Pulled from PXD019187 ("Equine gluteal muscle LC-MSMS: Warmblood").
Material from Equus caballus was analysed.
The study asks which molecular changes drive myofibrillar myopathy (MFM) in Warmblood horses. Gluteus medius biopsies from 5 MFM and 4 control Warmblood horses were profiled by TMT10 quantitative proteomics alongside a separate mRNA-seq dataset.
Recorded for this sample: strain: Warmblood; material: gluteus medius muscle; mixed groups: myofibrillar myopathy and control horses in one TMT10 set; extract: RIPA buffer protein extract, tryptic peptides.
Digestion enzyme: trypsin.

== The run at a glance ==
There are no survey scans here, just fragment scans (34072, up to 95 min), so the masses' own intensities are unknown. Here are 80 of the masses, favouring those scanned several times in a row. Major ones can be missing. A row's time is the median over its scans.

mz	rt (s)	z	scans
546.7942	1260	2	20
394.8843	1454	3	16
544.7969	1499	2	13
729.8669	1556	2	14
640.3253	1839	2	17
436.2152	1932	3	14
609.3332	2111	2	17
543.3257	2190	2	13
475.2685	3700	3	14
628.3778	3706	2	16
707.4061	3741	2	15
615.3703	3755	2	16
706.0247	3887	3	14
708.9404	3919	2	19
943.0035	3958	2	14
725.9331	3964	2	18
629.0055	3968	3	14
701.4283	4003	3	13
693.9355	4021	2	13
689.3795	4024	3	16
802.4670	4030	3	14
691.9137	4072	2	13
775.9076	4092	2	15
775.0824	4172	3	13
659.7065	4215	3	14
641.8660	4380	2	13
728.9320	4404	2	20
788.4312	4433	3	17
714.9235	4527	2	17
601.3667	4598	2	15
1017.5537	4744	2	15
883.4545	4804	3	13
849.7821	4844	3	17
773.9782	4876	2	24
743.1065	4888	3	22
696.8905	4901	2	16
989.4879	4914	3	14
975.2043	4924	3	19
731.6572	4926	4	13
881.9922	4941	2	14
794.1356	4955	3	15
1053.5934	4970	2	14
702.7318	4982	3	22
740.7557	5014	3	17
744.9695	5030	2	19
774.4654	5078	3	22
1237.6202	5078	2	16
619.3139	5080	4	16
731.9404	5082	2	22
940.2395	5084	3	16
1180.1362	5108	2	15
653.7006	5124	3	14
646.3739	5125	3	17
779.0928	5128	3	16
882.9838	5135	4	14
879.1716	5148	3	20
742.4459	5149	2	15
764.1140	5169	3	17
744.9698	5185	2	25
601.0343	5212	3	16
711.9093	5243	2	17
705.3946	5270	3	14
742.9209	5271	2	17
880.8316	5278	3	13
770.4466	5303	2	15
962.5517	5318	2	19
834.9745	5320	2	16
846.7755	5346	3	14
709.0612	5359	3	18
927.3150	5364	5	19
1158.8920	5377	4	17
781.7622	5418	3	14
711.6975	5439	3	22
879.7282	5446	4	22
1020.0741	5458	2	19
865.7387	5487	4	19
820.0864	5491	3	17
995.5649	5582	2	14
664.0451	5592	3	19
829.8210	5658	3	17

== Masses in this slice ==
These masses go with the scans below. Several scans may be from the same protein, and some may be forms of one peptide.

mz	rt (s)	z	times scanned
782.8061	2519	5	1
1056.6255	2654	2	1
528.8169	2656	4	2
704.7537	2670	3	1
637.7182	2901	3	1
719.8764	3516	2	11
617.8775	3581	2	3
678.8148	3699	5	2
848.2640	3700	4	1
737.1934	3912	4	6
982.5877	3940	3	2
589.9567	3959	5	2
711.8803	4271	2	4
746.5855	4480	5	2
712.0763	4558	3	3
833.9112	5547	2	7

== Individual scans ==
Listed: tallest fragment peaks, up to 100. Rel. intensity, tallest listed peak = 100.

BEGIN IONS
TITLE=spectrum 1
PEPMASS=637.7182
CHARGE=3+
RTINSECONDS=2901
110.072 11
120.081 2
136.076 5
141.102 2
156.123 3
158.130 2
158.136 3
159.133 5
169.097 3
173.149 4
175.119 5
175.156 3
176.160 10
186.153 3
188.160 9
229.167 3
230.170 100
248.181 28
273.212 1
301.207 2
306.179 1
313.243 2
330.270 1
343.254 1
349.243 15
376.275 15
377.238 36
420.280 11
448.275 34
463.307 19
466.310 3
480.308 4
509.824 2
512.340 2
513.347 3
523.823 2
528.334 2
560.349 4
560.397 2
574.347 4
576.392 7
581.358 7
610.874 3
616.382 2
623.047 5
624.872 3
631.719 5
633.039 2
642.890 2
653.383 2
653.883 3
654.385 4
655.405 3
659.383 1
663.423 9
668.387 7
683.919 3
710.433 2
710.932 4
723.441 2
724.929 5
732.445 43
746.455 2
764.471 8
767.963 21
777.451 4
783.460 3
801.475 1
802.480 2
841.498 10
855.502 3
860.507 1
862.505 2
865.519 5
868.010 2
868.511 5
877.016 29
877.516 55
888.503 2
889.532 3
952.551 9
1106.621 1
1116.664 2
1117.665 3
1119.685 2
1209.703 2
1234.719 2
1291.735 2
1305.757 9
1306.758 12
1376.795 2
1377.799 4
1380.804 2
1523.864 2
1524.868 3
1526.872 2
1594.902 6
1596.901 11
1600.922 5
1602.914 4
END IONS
Explained peaks:
120.081 imm. F
230.170 whole tag
349.243 a(1)
376.275 y(1)
377.238 b(1)
420.280 a(2)
448.275 b(2)
463.307 y(2)
480.308 b(5) 2+
512.340 PGK[TMT6plex] internal
523.823 b(6) 2+
574.347 b(7) 2+
576.392 y(3)
624.872 b(8) 2+
631.719 precursor-H2O 3+
655.405 y(8) 2+
659.383 b(9)-H2O 2+
663.423 y(4)
668.387 b(9) 2+
683.919 y(9) 2+
723.441 y(10)-H2O 2+
724.929 b(10) 2+
732.445 y(10) 2+
746.455 y(5)-H2O
764.471 y(5)
767.963 y(11) 2+
865.519 y(6)
952.551 y(7)
Peptide matches:
- [TMT6plex]-FAPGK[TMT6plex]STTSISK[TMT6plex]: 0.99

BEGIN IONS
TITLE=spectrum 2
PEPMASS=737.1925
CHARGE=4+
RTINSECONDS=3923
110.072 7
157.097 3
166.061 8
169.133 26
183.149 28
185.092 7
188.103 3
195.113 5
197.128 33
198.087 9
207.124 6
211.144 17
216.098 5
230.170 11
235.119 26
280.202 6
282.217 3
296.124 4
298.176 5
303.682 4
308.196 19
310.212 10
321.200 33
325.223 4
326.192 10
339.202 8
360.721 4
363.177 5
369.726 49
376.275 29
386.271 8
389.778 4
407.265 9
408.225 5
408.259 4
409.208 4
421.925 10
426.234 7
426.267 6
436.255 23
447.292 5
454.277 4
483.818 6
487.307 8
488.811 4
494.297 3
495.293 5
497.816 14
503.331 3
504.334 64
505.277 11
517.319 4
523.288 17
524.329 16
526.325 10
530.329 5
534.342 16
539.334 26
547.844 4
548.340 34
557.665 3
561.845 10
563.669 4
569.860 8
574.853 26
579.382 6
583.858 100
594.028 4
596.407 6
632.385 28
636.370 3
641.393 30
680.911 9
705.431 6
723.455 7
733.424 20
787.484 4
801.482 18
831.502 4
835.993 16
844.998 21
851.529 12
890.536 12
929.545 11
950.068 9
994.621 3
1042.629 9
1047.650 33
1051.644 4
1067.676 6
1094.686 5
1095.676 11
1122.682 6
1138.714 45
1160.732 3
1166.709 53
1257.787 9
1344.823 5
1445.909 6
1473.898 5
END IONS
Explained peaks:
110.072 imm. H
157.097 SP-CO internal
169.133 PV-CO internal
183.149 PI-CO internal
185.092 SP internal
188.103 QS-CO internal
195.113 PP internal
197.128 PV internal
198.087 QS-H2O internal
207.124 PH-CO internal
211.144 PI internal
216.098 QS internal
230.170 whole tag
235.119 PH internal
298.176 PIS internal
308.196 PIP internal
310.212 LPV internal
321.200 y(3) 2+
339.202 PIQ internal
363.177 PHQ internal
369.726 y(4) 2+
376.275 y(1)
386.271 b(1)
407.265 PLPV internal
426.234 PIQS internal
426.267 y(5) 2+
436.255 PPIQ internal
447.292 b(6) 2+
487.307 y(2)-NH3
488.811 b(7)-H2O 2+
497.816 b(7) 2+
504.334 y(2)
523.288 PPIQS internal
524.329 y(7) 2+
539.334 b(8)-H2O 2+
548.340 b(8) 2+
574.853 b(9)-H2O 2+
579.382 b(3)-NH3
583.858 b(9) 2+
594.028 y(14) 3+
596.407 b(3)
632.385 b(10) 2+
636.370 PIQSPL internal
641.393 y(3)
680.911 b(11) 2+
801.482 b(13) 2+
835.993 b(14)-H2O 2+
844.998 b(14) 2+
851.529 y(5)
890.536 y(14) 2+
950.068 b(16) 2+
994.621 b(7)
1047.650 y(7)
1067.676 a(8)
1095.676 b(8)
1138.714 a(9)
1160.732 y(8)
1166.709 b(9)
1257.787 y(9)
1344.823 y(10)
1445.909 a(12)
1473.898 b(12)
Peptide matches:
- [TMT6plex]-RPIPISTTAPPIQSPLPVIPHQK[TMT6plex]: 0.99

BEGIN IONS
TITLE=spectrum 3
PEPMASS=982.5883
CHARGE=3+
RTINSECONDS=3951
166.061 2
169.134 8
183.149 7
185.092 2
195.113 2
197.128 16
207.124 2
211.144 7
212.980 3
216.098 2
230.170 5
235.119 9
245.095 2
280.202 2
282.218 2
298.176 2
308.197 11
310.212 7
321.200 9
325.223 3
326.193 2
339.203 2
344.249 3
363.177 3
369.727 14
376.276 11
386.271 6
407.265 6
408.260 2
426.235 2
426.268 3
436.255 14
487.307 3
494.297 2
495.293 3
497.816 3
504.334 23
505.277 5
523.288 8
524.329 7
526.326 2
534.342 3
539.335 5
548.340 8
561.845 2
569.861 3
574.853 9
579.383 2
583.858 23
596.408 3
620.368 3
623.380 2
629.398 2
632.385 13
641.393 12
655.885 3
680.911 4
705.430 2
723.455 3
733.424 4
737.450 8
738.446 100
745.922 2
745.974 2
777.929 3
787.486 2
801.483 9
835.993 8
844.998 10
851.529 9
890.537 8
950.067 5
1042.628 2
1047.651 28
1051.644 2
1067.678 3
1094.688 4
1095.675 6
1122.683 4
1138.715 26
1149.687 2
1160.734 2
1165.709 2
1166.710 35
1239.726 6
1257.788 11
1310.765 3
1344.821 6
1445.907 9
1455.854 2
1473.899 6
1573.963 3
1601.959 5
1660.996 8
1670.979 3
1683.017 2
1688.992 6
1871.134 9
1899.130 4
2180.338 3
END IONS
The same neutral mass as scan 2, in a different charge state and at about the same time. Shared peaks include scan 2's y(5), y(5) 2+, y(7), y(7) 2+, y(8), y(9), y(10) and y(14) 2+.
Explained peaks:
169.134 PV-CO internal
183.149 PI-CO internal
185.092 SP internal
195.113 PP internal
197.128 PV internal
207.124 PH-CO internal
211.144 PI internal
216.098 QS internal
230.170 whole tag
235.119 PH internal
298.176 PIS internal
308.197 PIP internal
310.212 LPV internal
321.200 y(3) 2+
339.203 PIQ internal
363.177 PHQ internal
369.727 y(4) 2+
376.276 y(1)
386.271 b(1)
407.265 PLPV internal
426.235 PIQS internal
426.268 y(5) 2+
436.255 PPIQ internal
487.307 y(2)-NH3
497.816 b(7) 2+
504.334 y(2)
523.288 PPIQS internal
524.329 y(7) 2+
539.335 b(8)-H2O 2+
548.340 b(8) 2+
574.853 b(9)-H2O 2+
579.383 b(3)-NH3
583.858 b(9) 2+
596.408 b(3)
623.380 b(10)-H2O 2+
629.398 y(9) 2+
632.385 b(10) 2+
641.393 y(3)
680.911 b(11) 2+
737.450 b(12) 2+
738.446 y(4)
801.483 b(13) 2+
835.993 b(14)-H2O 2+
844.998 b(14) 2+
851.529 y(5)
890.537 y(14) 2+
950.067 b(16) 2+
1047.651 y(7)
1067.678 a(8)
1095.675 b(8)
1138.715 a(9)
1149.687 b(9)-NH3
1160.734 y(8)
1166.710 b(9)
1257.788 y(9)
1344.821 y(10)
1445.907 a(12)
1455.854 y(11)-NH3
1473.899 b(12)
1573.963 a(13)
1601.959 b(13)
1660.996 a(14)
1670.979 b(14)-H2O
1683.017 y(13)
1688.992 b(14)
1871.134 a(16)
1899.130 b(16)
Peptide matches:
- [TMT6plex]-RPIPISTTAPPIQSPLPVIPHQK[TMT6plex]: 0.99

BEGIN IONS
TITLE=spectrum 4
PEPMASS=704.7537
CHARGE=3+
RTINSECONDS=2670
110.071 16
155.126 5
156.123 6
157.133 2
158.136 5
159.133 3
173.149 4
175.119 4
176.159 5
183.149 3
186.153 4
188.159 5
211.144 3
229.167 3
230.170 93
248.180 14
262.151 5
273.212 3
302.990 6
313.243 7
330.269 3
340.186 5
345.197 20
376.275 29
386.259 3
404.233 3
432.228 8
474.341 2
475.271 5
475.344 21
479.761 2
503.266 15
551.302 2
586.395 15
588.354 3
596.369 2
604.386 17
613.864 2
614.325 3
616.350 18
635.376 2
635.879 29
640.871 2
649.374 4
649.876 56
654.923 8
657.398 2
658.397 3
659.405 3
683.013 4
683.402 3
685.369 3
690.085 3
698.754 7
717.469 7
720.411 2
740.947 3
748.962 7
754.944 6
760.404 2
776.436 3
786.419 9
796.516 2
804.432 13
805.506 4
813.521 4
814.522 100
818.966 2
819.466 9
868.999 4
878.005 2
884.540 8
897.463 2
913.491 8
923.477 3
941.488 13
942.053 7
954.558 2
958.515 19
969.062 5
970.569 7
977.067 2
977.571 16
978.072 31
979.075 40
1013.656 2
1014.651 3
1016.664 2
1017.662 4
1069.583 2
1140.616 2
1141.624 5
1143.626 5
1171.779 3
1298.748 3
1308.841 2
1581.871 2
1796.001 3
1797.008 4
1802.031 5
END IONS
Explained peaks:
110.071 imm. H
183.149 PI-CO internal
211.144 PI internal
230.170 whole tag
340.186 PIE internal
345.197 b(1)
376.275 y(1)
404.233 a(2)
432.228 b(2)
475.271 a(3)
475.344 y(2)
503.266 b(3)
586.395 y(6) 2+
588.354 a(4)
596.369 THK[TMT6plex] internal
604.386 y(3)
616.350 b(4)
640.871 b(8)-H2O 2+
649.876 b(8) 2+
654.923 y(7) 2+
683.402 STHK[TMT6plex] internal
685.369 b(5)-H2O
698.754 precursor-H2O 3+
717.469 y(4)
748.962 y(9) 2+
754.944 b(10) 2+
776.436 a(6)
786.419 b(6)-H2O
796.516 y(5)-H2O
804.432 b(6)
805.506 y(10) 2+
814.522 y(5)
819.466 b(11) 2+
868.999 b(12) 2+
884.540 y(12) 2+
913.491 a(7)
923.477 b(7)-H2O
941.488 b(7)
1171.779 y(6)
1298.748 b(8)
1308.841 y(7)
Peptide matches:
- [TMT6plex]-DSALSTHK[TMT6plex]PIEVK[TMT6plex]: 0.99

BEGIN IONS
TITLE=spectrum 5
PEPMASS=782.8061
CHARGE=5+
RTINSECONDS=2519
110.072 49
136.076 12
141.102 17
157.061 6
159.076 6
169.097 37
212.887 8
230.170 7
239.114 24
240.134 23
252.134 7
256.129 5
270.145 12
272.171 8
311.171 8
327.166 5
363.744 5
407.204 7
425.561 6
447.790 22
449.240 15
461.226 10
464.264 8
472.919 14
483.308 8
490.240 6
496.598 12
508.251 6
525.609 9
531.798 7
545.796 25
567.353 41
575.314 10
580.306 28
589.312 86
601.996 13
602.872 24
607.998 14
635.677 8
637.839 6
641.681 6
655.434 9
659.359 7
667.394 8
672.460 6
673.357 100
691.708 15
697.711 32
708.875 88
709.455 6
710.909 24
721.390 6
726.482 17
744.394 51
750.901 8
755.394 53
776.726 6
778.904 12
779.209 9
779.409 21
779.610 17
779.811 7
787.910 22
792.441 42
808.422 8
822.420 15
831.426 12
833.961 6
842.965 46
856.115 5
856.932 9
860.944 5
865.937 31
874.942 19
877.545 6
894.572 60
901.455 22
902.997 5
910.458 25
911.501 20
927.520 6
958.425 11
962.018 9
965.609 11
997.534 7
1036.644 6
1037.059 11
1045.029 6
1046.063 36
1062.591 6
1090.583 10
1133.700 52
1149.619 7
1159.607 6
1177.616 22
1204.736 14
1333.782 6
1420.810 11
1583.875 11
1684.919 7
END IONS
Explained peaks:
110.072 imm. H
136.076 imm. Y
141.102 PA-CO internal
159.076 AS internal
169.097 PA internal
230.170 whole tag
239.114 TH internal
240.134 PAA internal
252.134 PAT-H2O internal
256.129 SPA internal
270.145 PAT internal
272.171 y(2)
311.171 PAAA internal
327.166 SPAA internal
363.744 y(4) 2+
407.204 PATH internal
447.790 y(6) 2+
464.264 b(7) 2+
483.308 y(7) 2+
508.251 PATHT internal
545.796 b(8) 2+
567.353 y(9) 2+
580.306 b(9)-H2O 2+
589.312 b(9) 2+
602.872 y(10) 2+
607.998 y(15) 3+
637.839 b(10) 2+
641.681 y(16) 3+
667.394 y(11) 2+
673.357 b(11) 2+
697.711 y(18) 3+
708.875 b(12) 2+
709.455 y(4)-NH3
710.909 y(12) 2+
721.390 y(19) 3+
726.482 y(4)
744.394 b(13) 2+
778.904 b(14)-H2O 2+
779.209 precursor-H2O 5+
779.409 y(21) 3+
787.910 b(14) 2+
792.441 y(13) 2+
808.422 y(22) 3+
822.420 b(15)-H2O 2+
831.426 b(15) 2+
833.961 y(14)-H2O 2+
842.965 y(14) 2+
865.937 b(16)-H2O 2+
874.942 b(16) 2+
877.545 y(6)-NH3
894.572 y(6)
901.455 b(17)-H2O 2+
910.458 b(17) 2+
911.501 y(15) 2+
927.520 b(7)
962.018 y(16) 2+
965.609 y(7)
997.534 y(17) 2+
1036.644 y(8)
1037.059 y(18)-H2O 2+
1045.029 b(20) 2+
1046.063 y(18) 2+
1062.591 a(8)
1090.583 b(8)
1133.700 y(9)
1149.619 a(9)
1159.607 b(9)-H2O
1177.616 b(9)
1204.736 y(10)
1333.782 y(11)
1420.810 y(12)
1583.875 y(13)
1684.919 y(14)
Peptide matches:
- [TMT6plex]-SRPQASAYSPAAASSSAPATHTYSEAPAAPAPK[TMT6plex]PR: 0.99

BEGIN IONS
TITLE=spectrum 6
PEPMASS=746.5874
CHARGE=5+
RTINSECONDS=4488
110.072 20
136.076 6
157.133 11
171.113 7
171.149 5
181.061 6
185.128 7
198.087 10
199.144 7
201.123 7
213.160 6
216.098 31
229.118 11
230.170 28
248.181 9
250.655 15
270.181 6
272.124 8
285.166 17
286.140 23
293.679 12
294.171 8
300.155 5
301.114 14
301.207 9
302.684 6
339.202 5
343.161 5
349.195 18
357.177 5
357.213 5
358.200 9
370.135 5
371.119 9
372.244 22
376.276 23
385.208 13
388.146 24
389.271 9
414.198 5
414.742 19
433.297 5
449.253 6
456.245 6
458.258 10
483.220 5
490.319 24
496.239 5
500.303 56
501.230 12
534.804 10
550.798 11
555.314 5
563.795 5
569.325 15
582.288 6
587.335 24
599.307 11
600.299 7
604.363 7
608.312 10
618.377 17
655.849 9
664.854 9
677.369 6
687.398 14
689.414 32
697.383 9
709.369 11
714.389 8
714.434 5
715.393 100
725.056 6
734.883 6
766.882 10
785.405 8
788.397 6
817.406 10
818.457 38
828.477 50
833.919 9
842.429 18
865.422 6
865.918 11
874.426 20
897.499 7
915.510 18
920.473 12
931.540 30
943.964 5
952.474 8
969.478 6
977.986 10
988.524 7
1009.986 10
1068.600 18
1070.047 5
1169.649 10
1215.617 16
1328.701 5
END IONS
Explained peaks:
110.072 imm. H
157.133 AI-CO internal
171.113 VA internal
171.149 VV-CO internal
185.128 AI internal
198.087 QS-H2O internal
199.144 VV internal
201.123 LS internal
213.160 LV internal
216.098 QS internal
229.118 DL internal
230.170 whole tag
270.181 VVA internal
272.124 DGV internal
286.140 GDL internal
300.155 AID internal
301.114 QGD internal
301.207 b(1)
357.177 AIDG internal
372.244 b(2)
376.276 y(1)
385.208 GDLV internal
388.146 SQGD internal
414.198 QGDL internal
490.319 y(2)
500.303 b(3)
534.804 y(7) 2+
569.325 b(4)-H2O
587.335 b(4)
618.377 y(3)
677.369 y(10)-CH4SO 2+
687.398 a(5)
689.414 y(4)
697.383 b(5)-H2O
709.369 y(10) 2+
715.393 b(5)
734.883 y(11)-CH4SO 2+
766.882 y(11) 2+
785.405 y(12)-CH4SO 2+
817.406 y(12) 2+
818.457 y(5)
828.477 b(6)
842.429 y(13)-CH4SO 2+
865.422 y(13)-H2O 2+
865.918 y(13)-NH3 2+
874.426 y(13) 2+
897.499 b(7)-H2O
915.510 b(7)
920.473 y(15)-CH4SO 2+
931.540 y(6)
943.964 y(15)-NH3 2+
952.474 y(15) 2+
977.986 y(16)-CH4SO 2+
1009.986 y(16) 2+
1068.600 y(7)
1169.649 y(8)
1215.617 b(10)
1328.701 b(11)
Peptide matches:
- [TMT6plex]-AAQSQLSQGDLVVAIDGVNTDTM[Oxidation]THLEAQNK[TMT6plex]: 0.99

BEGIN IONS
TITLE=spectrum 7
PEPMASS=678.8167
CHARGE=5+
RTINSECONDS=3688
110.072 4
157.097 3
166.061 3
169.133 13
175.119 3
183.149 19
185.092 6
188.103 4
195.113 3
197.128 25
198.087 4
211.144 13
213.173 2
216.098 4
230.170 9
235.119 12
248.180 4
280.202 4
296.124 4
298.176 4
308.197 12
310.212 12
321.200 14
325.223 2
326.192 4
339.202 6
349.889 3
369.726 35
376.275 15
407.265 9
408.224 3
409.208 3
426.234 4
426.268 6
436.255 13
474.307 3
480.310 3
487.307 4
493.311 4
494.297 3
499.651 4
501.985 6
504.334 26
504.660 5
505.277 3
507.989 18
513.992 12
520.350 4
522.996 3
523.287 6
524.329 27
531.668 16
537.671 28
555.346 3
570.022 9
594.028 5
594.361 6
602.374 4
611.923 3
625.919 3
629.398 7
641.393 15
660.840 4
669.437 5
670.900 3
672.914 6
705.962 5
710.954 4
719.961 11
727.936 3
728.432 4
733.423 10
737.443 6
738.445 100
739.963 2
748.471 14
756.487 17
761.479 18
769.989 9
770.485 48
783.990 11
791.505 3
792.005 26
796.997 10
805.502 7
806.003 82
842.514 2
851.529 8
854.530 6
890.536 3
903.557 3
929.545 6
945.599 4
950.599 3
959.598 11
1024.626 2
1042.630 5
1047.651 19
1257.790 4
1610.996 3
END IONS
Against scan 3, the neutral mass is about 444.30 Da heavier. The peaks in common include scan 3's y(4) 2+, y(5), y(5) 2+, y(7), y(7) 2+, y(9), y(9) 2+ and y(14) 2+. Shifted by that mass, divided by the ion's charge: that scan's b(7) 2+ to 719.961 (b(9) 2+ here), b(8) 2+ to 770.485 (b(10) 2+ here), b(9) to 1610.996 (b(11) here), b(9) 2+ to 806.003 (b(11) 2+ here), b(10) 2+ to 854.530 (b(12) 2+ here).
Explained peaks:
110.072 imm. H
157.097 SP-CO internal
169.133 PV-CO internal
183.149 PI-CO internal
185.092 SP internal
188.103 QS-CO internal
195.113 PP internal
197.128 PV internal
198.087 QS-H2O internal
211.144 PI internal
216.098 QS internal
230.170 whole tag
235.119 PH internal
298.176 PIS internal
308.197 PIP internal
310.212 LPV internal
321.200 y(3) 2+
339.202 PIQ internal
349.889 y(7) 3+
369.726 y(4) 2+
376.275 y(1)
407.265 PLPV internal
426.234 PIQS internal
426.268 y(5) 2+
436.255 PPIQ internal
480.310 b(9) 3+
487.307 y(2)-NH3
504.334 y(2)
513.992 b(10) 3+
520.350 PLPVI internal
523.287 PPIQS internal
524.329 y(7) 2+
537.671 b(11) 3+
570.022 b(12) 3+
594.028 y(14) 3+
594.361 y(14) 3+ 13C
602.374 b(13) 3+
625.919 b(7) 2+
629.398 y(9) 2+
641.393 y(3)
669.437 b(8) 2+
672.914 y(10) 2+
710.954 b(9)-H2O 2+
719.961 b(9) 2+
727.936 y(11)-H2O 2+
728.432 y(11)-NH3 2+
738.445 y(4)
761.479 b(10)-H2O 2+
770.485 b(10) 2+
796.997 b(11)-H2O 2+
806.003 b(11) 2+
851.529 y(5)
854.530 b(12) 2+
890.536 y(14) 2+
950.599 y(6)
959.598 b(14) 2+
1047.651 y(7)
1257.790 y(9)
1610.996 b(11)
Peptide matches:
- [TMT6plex]-SK[TMT6plex]RPIPISTTAPPIQSPLPVIPHQK[TMT6plex]: 0.99

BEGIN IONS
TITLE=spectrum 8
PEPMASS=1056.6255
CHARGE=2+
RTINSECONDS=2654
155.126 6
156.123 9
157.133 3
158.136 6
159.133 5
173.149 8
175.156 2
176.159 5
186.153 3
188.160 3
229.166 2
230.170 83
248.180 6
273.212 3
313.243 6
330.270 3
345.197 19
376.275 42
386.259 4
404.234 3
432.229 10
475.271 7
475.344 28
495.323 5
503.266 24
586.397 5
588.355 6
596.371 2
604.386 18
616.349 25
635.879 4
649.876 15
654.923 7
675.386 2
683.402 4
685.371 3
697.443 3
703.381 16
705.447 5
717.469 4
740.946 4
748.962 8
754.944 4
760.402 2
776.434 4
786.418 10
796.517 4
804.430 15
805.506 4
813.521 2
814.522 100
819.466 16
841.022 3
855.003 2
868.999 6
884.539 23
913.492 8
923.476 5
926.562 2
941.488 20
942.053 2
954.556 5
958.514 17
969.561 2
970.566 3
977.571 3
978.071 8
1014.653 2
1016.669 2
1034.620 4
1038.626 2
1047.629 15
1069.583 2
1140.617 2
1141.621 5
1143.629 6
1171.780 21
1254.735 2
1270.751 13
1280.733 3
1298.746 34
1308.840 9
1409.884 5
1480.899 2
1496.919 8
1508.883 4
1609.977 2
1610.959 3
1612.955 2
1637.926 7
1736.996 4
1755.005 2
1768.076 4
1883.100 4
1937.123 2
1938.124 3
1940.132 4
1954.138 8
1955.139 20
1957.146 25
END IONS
Same neutral mass as scan 4, in a different charge state and at about the same time. Recurring here: that scan's y(5), y(6), y(6) 2+, y(7), y(7) 2+, y(9) 2+, y(10) 2+ and y(12) 2+.
Explained peaks:
230.170 whole tag
345.197 b(1)
376.275 y(1)
404.234 a(2)
432.229 b(2)
475.271 a(3)
475.344 y(2)
495.323 HK[TMT6plex] internal
503.266 b(3)
586.397 y(6) 2+
588.355 a(4)
596.371 THK[TMT6plex] internal
604.386 y(3)
616.349 b(4)
649.876 b(8) 2+
654.923 y(7) 2+
675.386 a(5)
683.402 STHK[TMT6plex] internal
685.371 b(5)-H2O
697.443 K[TMT6plex]PIE internal
703.381 b(5)
705.447 y(8) 2+
717.469 y(4)
748.962 y(9) 2+
754.944 b(10) 2+
776.434 a(6)
786.418 b(6)-H2O
796.517 y(5)-H2O
804.430 b(6)
805.506 y(10) 2+
814.522 y(5)
819.466 b(11) 2+
841.022 y(11) 2+
868.999 b(12) 2+
884.539 y(12) 2+
913.492 a(7)
923.476 b(7)-H2O
941.488 b(7)
1047.629 precursor-H2O 2+
1171.780 y(6)
1270.751 a(8)
1280.733 b(8)-H2O
1298.746 b(8)
1308.840 y(7)
1409.884 y(8)
1496.919 y(9)
1508.883 b(10)
1637.926 b(11)
1736.996 b(12)
1768.076 y(12)
Peptide matches:
- [TMT6plex]-DSALSTHK[TMT6plex]PIEVK[TMT6plex]: 0.99

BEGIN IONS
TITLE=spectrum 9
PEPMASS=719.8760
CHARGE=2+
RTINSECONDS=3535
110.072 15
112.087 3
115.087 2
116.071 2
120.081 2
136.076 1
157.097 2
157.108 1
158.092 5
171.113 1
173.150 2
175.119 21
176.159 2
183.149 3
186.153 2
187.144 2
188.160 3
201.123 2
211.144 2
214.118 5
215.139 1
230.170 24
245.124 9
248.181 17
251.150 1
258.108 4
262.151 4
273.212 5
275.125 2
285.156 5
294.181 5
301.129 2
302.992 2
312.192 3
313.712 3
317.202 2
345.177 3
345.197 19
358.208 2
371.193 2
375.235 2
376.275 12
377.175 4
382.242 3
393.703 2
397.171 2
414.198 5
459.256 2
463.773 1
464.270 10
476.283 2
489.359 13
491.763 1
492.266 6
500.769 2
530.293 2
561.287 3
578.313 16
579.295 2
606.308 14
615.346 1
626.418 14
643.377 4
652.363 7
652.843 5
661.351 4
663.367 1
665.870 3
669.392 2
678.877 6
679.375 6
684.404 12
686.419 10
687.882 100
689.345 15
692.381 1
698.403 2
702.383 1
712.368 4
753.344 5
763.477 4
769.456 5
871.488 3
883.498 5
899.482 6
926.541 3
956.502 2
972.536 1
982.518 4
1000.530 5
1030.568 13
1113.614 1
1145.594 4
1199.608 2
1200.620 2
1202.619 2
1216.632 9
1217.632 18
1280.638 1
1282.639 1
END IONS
Explained peaks:
112.087 imm. R-NH3
120.081 imm. F
157.108 y(1)-H2O
158.092 y(1)-NH3
175.119 y(1)
230.170 whole tag
245.124 y(2)-NH3
262.151 y(2)
294.181 PLT-H2O internal
312.192 PLT internal
317.202 a(1)
345.197 b(1)
358.208 y(3)-NH3
375.235 y(3)
459.256 y(4)-NH3
464.270 a(2)
476.283 y(4)
492.266 b(2)
578.313 a(3)
606.308 b(3)
669.392 y(6)-NH3
686.419 y(6)
687.882 precursor-CH4SO 2+
689.345 b(4)-CH4SO
753.344 b(4)
769.456 y(7)-CH4SO
883.498 y(8)-CH4SO
899.482 b(6)-CH4SO
1000.530 b(7)-CH4SO
1030.568 y(9)-CH4SO
1113.614 b(8)-CH4SO
Peptide matches:
- [TMT6plex]-DFNM[Oxidation]PLTISR: 0.99

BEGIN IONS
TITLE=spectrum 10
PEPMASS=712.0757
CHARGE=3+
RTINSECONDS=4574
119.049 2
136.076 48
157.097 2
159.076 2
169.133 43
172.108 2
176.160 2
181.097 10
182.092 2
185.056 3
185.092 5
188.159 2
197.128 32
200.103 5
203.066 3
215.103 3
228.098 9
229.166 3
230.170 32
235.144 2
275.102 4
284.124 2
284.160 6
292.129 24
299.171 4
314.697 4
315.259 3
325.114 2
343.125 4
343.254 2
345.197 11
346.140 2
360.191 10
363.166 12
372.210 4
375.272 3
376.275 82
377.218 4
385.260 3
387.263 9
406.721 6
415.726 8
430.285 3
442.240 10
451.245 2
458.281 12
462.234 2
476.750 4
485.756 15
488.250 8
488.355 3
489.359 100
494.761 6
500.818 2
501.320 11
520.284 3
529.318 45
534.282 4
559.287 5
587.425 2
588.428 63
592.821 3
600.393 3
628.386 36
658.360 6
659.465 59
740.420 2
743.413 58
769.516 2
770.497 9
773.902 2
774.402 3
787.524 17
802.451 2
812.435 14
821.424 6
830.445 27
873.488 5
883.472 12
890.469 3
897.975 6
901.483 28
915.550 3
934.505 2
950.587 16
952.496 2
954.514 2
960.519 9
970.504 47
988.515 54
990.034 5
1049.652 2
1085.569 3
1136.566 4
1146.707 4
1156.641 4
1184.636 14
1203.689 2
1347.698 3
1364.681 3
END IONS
Explained peaks:
136.076 imm. Y
157.097 SP-CO internal
159.076 SA internal
169.133 PV-CO internal
172.108 QA-CO internal
185.056 DS-H2O internal
185.092 SP internal
197.128 PV internal
200.103 QA internal
203.066 DS internal
215.103 VD internal
230.170 whole tag
284.160 SPV internal
292.129 YQ internal
299.171 QAV internal
345.197 b(1)
360.191 PVY internal
363.166 YQA internal
376.275 y(1)
430.285 a(2)
458.281 b(2)
462.234 VYQA internal
488.250 PVYQ internal
489.359 y(2)
501.320 a(3)
529.318 b(3)
559.287 PVYQA internal
588.428 y(3)
600.393 a(4)
628.386 b(4)
659.465 y(4)
743.413 b(5)
770.497 y(5)-NH3
787.524 y(5)
802.451 a(6)
812.435 b(6)-H2O
830.445 b(6)
873.488 a(7)
883.472 b(7)-H2O
901.483 b(7)
950.587 y(6)
960.519 a(8)
970.504 b(8)-H2O
988.515 b(8)
1049.652 y(7)
1085.569 b(9)
1146.707 y(8)
1156.641 a(10)
1184.636 b(10)
1347.698 b(11)
Peptide matches:
- [TMT6plex]-DLAVDSASPVYQAVIK[TMT6plex]: 0.99
Probable co-eluting peptide: [TMT6plex]-IGEEYISDLDQLRK[TMT6plex] [z=3] - b(4) 658.360, b(5) 821.424, b(6) 934.505, b(8) 1136.566, y(8) 1203.689, b(10) 1364.681

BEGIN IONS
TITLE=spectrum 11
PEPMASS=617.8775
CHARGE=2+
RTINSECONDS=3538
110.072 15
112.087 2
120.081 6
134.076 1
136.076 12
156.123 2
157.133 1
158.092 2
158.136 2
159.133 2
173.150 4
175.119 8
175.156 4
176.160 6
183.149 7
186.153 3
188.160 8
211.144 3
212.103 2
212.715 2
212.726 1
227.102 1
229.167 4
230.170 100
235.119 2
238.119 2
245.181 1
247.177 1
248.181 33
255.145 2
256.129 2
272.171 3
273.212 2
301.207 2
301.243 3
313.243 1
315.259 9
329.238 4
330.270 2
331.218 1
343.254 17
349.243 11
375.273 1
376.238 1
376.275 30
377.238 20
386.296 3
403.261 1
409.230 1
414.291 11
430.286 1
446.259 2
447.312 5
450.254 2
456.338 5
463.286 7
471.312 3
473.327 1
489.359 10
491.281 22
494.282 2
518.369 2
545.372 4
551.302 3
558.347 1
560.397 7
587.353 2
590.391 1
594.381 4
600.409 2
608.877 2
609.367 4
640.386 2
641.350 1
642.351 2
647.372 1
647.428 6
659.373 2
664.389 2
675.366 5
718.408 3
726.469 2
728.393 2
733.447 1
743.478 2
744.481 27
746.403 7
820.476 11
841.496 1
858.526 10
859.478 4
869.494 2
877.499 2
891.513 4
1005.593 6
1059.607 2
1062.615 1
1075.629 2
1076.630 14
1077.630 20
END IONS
Explained peaks:
120.081 imm. F
230.170 whole tag
238.119 PSA-H2O internal
256.129 PSA internal
349.243 a(1)
376.275 y(1)
377.238 b(1)
463.286 a(2)
489.359 y(2)
491.281 b(2)
560.397 y(3)
608.877 precursor-H2O 2+
609.367 precursor-NH3 2+
647.372 a(4)
647.428 y(4)
675.366 b(4)
718.408 a(5)
726.469 y(5)-H2O
728.393 b(5)-H2O
744.481 y(5)
746.403 b(5)
841.496 y(6)-NH3
858.526 y(6)
Peptide matches:
- [TMT6plex]-FNPSALK[TMT6plex]: 0.99

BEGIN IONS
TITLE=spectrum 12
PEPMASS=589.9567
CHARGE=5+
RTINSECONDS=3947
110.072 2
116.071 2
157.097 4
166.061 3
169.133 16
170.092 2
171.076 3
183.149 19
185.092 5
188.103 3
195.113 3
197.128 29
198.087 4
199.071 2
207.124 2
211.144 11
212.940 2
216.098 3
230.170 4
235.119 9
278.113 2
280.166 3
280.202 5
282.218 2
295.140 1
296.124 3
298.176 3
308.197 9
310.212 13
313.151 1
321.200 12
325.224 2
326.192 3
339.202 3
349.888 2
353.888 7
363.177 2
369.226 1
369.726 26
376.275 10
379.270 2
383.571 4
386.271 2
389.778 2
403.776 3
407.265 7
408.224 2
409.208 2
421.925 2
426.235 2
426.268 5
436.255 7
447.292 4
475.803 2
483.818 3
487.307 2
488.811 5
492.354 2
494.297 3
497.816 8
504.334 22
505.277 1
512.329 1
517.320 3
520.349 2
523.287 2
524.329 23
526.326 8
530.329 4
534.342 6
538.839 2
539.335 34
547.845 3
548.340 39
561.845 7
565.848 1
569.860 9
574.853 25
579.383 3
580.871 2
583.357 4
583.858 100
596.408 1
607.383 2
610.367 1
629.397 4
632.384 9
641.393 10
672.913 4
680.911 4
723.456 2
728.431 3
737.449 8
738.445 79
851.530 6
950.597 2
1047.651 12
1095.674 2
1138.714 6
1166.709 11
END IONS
The same neutral mass as scan 3, at another charge and at about the same time. Recurring here: that scan's y(3) 2+, y(4), y(4) 2+, y(5), y(5) 2+, y(7), y(7) 2+ and y(9) 2+.
Explained peaks:
110.072 imm. H
157.097 SP-CO internal
169.133 PV-CO internal
183.149 PI-CO internal
185.092 SP internal
188.103 QS-CO internal
195.113 PP internal
197.128 PV internal
198.087 QS-H2O internal
207.124 PH-CO internal
211.144 PI internal
216.098 QS internal
230.170 whole tag
235.119 PH internal
280.166 PIS-H2O internal
295.140 QSP-H2O internal
298.176 PIS internal
308.197 PIP internal
310.212 LPV internal
313.151 QSP internal
321.200 y(3) 2+
339.202 PIQ internal
349.888 y(7) 3+
363.177 PHQ internal
369.726 y(4) 2+
376.275 y(1)
386.271 b(1)
403.776 b(5) 2+
407.265 PLPV internal
426.235 PIQS internal
426.268 y(5) 2+
436.255 PPIQ internal
447.292 b(6) 2+
475.803 y(6) 2+
487.307 y(2)-NH3
488.811 b(7)-H2O 2+
497.816 b(7) 2+
504.334 y(2)
520.349 PLPVI internal
523.287 PPIQS internal
524.329 y(7) 2+
539.335 b(8)-H2O 2+
548.340 b(8) 2+
574.853 b(9)-H2O 2+
579.383 b(3)-NH3
580.871 y(8) 2+
583.858 b(9) 2+
596.408 b(3)
629.397 y(9) 2+
632.384 b(10) 2+
641.393 y(3)
672.913 y(10) 2+
680.911 b(11) 2+
728.431 y(11)-NH3 2+
737.449 b(12) 2+
738.445 y(4)
851.530 y(5)
950.597 y(6)
1047.651 y(7)
1095.674 b(8)
1138.714 a(9)
1166.709 b(9)
Peptide matches:
- [TMT6plex]-RPIPISTTAPPIQSPLPVIPHQK[TMT6plex]: 0.99

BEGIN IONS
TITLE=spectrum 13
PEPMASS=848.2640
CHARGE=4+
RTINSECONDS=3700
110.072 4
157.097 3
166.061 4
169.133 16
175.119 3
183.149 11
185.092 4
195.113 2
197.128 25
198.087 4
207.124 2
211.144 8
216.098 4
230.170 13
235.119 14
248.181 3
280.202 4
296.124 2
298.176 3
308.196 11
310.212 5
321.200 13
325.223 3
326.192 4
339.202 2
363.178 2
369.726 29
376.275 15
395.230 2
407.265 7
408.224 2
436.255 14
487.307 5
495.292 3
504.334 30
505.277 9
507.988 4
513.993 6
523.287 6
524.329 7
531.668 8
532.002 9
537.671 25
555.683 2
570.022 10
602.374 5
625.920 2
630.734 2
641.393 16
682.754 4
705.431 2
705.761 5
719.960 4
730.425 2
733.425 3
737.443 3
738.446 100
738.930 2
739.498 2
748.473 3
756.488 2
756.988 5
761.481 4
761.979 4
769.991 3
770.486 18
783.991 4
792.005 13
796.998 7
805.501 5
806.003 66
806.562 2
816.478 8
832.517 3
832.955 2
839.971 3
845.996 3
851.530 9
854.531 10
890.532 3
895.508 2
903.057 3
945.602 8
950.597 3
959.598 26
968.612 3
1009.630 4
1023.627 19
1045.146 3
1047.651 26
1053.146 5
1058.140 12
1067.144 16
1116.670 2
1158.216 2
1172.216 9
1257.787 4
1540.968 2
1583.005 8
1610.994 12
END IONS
Same neutral mass as scan 7, in a different charge state and at about the same time. Recurring here: scan 7's y(4), y(4) 2+, y(5), y(6), y(7), y(7) 2+, y(9) and y(14) 2+.
Explained peaks:
110.072 imm. H
157.097 SP-CO internal
169.133 PV-CO internal
183.149 PI-CO internal
185.092 SP internal
195.113 PP internal
197.128 PV internal
198.087 QS-H2O internal
207.124 PH-CO internal
211.144 PI internal
216.098 QS internal
230.170 whole tag
235.119 PH internal
298.176 PIS internal
308.196 PIP internal
310.212 LPV internal
321.200 y(3) 2+
339.202 PIQ internal
363.178 PHQ internal
369.726 y(4) 2+
376.275 y(1)
395.230 SPLP internal
407.265 PLPV internal
436.255 PPIQ internal
487.307 y(2)-NH3
504.334 y(2)
513.993 b(10) 3+
523.287 PPIQS internal
524.329 y(7) 2+
537.671 b(11) 3+
570.022 b(12) 3+
602.374 b(13) 3+
625.920 b(7) 2+
641.393 y(3)
682.754 b(15) 3+
719.960 b(9) 2+
738.446 y(4)
761.481 b(10)-H2O 2+
761.979 b(10)-H2O 2+ 13C
770.486 b(10) 2+
796.998 b(11)-H2O 2+
806.003 b(11) 2+
851.530 y(5)
854.531 b(12) 2+
890.532 y(14) 2+
903.057 b(13) 2+
950.597 y(6)
959.598 b(14) 2+
1023.627 b(15) 2+
1047.651 y(7)
1058.140 b(16)-H2O 2+
1067.144 b(16) 2+
1172.216 b(18) 2+
1257.787 y(9)
1583.005 a(11)
1610.994 b(11)
Peptide matches:
- [TMT6plex]-SK[TMT6plex]RPIPISTTAPPIQSPLPVIPHQK[TMT6plex]: 0.99

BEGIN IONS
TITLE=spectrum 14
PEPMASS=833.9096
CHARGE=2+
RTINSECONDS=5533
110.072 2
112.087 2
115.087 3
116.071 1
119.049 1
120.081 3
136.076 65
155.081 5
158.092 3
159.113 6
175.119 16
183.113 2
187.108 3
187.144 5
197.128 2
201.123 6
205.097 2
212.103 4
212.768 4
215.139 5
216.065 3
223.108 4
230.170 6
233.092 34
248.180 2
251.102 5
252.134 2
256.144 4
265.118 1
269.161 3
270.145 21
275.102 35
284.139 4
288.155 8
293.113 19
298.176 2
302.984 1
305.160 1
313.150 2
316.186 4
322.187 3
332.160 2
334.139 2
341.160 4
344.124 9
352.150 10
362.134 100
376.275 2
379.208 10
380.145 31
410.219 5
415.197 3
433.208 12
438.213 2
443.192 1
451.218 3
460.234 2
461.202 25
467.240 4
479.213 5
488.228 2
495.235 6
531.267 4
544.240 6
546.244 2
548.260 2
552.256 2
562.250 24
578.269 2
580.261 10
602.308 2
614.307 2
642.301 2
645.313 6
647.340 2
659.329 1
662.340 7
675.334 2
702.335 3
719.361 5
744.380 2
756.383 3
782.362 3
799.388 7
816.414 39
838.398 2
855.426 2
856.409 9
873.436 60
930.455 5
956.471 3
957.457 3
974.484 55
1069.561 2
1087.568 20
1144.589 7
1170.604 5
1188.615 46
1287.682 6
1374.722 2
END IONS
Explained peaks:
112.087 imm. R-NH3
120.081 imm. F
136.076 imm. Y
155.081 GP internal
158.092 y(1)-NH3
159.113 SV-CO internal
175.119 y(1)
183.113 VT-H2O internal
187.108 SV internal
187.144 TL-CO internal
197.128 TL-H2O internal
201.123 VT internal
205.097 GF internal
212.103 GPG internal
215.139 TL internal
223.108 YS-CO internal
233.092 YS-H2O internal
251.102 YS internal
252.134 PGP internal
256.144 PW-CO internal
265.118 a(2)
270.145 SVT-H2O internal
275.102 b(2)-H2O
284.139 PW internal
288.155 SVT internal
293.113 b(2)
298.176 TLT-H2O internal
305.160 y(2)-NH3
313.150 TGPG internal
316.186 TLT internal
322.187 y(2)
341.160 GPW internal
352.150 a(3)
362.134 b(3)-H2O
379.208 y(3)
380.145 b(3)
438.213 PGPW internal
451.218 a(4)
461.202 b(4)-H2O
479.213 b(4)
488.228 PWGF internal
495.235 PGPWG internal
548.260 y(4)-NH3
562.250 b(5)-H2O
580.261 b(5)
642.301 PGPWGF internal
645.313 y(5)-NH3
662.340 y(5)
675.334 b(6)-H2O
702.335 y(6)-NH3
719.361 y(6)
799.388 y(7)-NH3
816.414 y(7)
856.409 y(8)-NH3
873.436 y(8)
930.455 b(9)-H2O
956.471 y(9)-H2O
957.457 y(9)-NH3
974.484 y(9)
1069.561 y(10)-H2O
1087.568 y(10)
1170.604 y(11)-H2O
1188.615 y(11)
1287.682 y(12)
1374.722 y(13)
Peptide matches:
- [Acetyl]-SYSVTLTGPGPWGFR: 0.99

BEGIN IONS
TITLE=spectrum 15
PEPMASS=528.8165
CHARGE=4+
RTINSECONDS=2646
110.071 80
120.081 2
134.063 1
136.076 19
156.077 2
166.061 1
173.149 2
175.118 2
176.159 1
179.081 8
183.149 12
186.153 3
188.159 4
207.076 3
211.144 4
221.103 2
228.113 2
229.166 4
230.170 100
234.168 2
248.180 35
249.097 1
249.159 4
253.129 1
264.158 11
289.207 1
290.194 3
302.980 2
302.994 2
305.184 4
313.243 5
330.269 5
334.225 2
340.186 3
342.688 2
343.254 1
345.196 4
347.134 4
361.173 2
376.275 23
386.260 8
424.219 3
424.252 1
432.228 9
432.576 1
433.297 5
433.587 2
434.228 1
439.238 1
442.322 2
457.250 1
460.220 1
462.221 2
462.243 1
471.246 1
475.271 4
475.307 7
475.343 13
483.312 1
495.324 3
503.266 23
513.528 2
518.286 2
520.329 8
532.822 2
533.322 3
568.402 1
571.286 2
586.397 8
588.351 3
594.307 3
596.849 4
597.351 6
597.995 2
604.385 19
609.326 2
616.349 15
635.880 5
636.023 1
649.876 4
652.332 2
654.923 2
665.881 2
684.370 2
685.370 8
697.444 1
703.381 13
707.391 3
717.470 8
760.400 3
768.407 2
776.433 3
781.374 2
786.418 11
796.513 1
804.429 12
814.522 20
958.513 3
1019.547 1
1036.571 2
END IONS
Same neutral mass as scan 8, in a different charge state and at about the same time. Recurring here: that scan's b(8) 2+, y(1), y(2), y(3), y(4), y(5), y(6) 2+ and y(7) 2+.
Explained peaks:
110.071 imm. H
183.149 PI-CO internal
211.144 PI internal
230.170 whole tag
340.186 PIE internal
345.196 b(1)
376.275 y(1)
432.228 b(2)
433.587 b(8) 3+
462.243 b(7)-H2O 2+
471.246 b(7) 2+
475.271 a(3)
475.343 y(2)
495.324 HK[TMT6plex] internal
503.266 b(3)
568.402 K[TMT6plex]PI internal
586.397 y(6) 2+
588.351 a(4)
604.385 y(3)
616.349 b(4)
649.876 b(8) 2+
654.923 y(7) 2+
685.370 b(5)-H2O
697.444 K[TMT6plex]PIE internal
703.381 b(5)
717.470 y(4)
776.433 a(6)
786.418 b(6)-H2O
796.513 y(5)-H2O
804.429 b(6)
814.522 y(5)
Peptide matches:
- [TMT6plex]-DSALSTHK[TMT6plex]PIEVK[TMT6plex]: 0.99

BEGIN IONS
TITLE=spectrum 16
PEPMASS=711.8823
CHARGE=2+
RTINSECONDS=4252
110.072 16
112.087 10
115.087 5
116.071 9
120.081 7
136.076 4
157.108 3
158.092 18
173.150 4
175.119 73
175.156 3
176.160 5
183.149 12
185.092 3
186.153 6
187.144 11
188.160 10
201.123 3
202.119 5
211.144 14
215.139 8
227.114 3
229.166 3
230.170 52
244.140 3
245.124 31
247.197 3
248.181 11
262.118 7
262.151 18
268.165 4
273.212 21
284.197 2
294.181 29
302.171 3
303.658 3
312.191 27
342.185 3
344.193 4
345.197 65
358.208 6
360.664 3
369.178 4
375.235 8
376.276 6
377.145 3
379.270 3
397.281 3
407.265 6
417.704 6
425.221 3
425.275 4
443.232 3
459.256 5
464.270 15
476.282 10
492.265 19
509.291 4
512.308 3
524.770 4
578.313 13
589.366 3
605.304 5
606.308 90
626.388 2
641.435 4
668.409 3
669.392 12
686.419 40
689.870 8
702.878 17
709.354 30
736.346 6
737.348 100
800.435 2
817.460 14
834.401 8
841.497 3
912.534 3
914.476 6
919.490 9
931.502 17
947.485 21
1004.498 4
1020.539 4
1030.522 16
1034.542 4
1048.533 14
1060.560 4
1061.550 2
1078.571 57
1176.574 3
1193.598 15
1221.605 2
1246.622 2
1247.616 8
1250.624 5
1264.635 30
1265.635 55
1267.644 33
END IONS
Compared with scan 9, this peptide measures about 15.99 Da lighter. Recurring here: scan 9's b(1), b(2), b(3), y(1), y(2), y(3), y(4) and y(6). Moved by the same mass: scan 9's b(4) to 737.348.
Explained peaks:
112.087 imm. R-NH3
120.081 imm. F
157.108 y(1)-H2O
158.092 y(1)-NH3
175.119 y(1)
183.149 PL-CO internal
187.144 LT-CO internal
201.123 IS internal
211.144 PL internal
215.139 LT internal
230.170 whole tag
244.140 y(2)-H2O
245.124 y(2)-NH3
262.118 FN internal
262.151 y(2)
294.181 PLT-H2O internal
302.171 TIS internal
312.191 PLT internal
342.185 MPL internal
345.197 b(1)
358.208 y(3)-NH3
375.235 y(3)
425.275 PLTI internal
443.232 MPLT internal
459.256 y(4)-NH3
464.270 a(2)
476.282 y(4)
492.265 b(2)
512.308 PLTIS internal
578.313 a(3)
589.366 y(5)
606.308 b(3)
668.409 y(6)-H2O
669.392 y(6)-NH3
686.419 y(6)
702.878 precursor-H2O 2+
709.354 a(4)
737.348 b(4)
800.435 y(7)-NH3
817.460 y(7)
834.401 b(5)
914.476 y(8)-NH3
919.490 a(6)
931.502 y(8)
947.485 b(6)
1020.539 a(7)
1030.522 b(7)-H2O
1048.533 b(7)
1060.560 y(9)-H2O
1061.550 y(9)-NH3
1078.571 y(9)
Peptide matches:
- [TMT6plex]-DFNMPLTISR: 0.99

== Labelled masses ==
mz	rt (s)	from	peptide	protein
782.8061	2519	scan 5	[TMT6plex]-SRPQASAYSPAAASSSAPATHTYSEAPAAPAPK[TMT6plex]PR	LDB3
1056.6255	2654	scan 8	[TMT6plex]-DSALSTHK[TMT6plex]PIEVK[TMT6plex]	LDB3
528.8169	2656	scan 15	[TMT6plex]-DSALSTHK[TMT6plex]PIEVK[TMT6plex]	LDB3
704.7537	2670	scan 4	[TMT6plex]-DSALSTHK[TMT6plex]PIEVK[TMT6plex]	LDB3
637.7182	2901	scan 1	[TMT6plex]-FAPGK[TMT6plex]STTSISK[TMT6plex]	LDB3
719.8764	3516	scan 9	[TMT6plex]-DFNM[Oxidation]PLTISR	LDB3
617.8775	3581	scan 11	[TMT6plex]-FNPSALK[TMT6plex]	LDB3
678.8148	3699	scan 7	[TMT6plex]-SK[TMT6plex]RPIPISTTAPPIQSPLPVIPHQK[TMT6plex]	LDB3
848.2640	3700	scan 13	[TMT6plex]-SK[TMT6plex]RPIPISTTAPPIQSPLPVIPHQK[TMT6plex]	LDB3
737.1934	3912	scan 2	[TMT6plex]-RPIPISTTAPPIQSPLPVIPHQK[TMT6plex]	LDB3
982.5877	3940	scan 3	[TMT6plex]-RPIPISTTAPPIQSPLPVIPHQK[TMT6plex]	LDB3
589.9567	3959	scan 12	[TMT6plex]-RPIPISTTAPPIQSPLPVIPHQK[TMT6plex]	LDB3
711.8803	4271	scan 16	[TMT6plex]-DFNMPLTISR	LDB3
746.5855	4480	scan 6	[TMT6plex]-AAQSQLSQGDLVVAIDGVNTDTM[Oxidation]THLEAQNK[TMT6plex]	LDB3
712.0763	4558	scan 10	[TMT6plex]-DLAVDSASPVYQAVIK[TMT6plex]	LDB3
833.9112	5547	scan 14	[Acetyl]-SYSVTLTGPGPWGFR	LDB3

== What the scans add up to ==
- Scans 1, 2, 3, 4, 5, 6, 7, 8, 9, 10, 11, 12, 13, 14, 15 and 16: 10 peptides of LIM domain binding 3 (LDB3, F6QY18). These scans cover residues 2-16, 22-31, 38-68, 83-107, 122-141, 194-209, 256-290 and 386-397 of its 614 residues.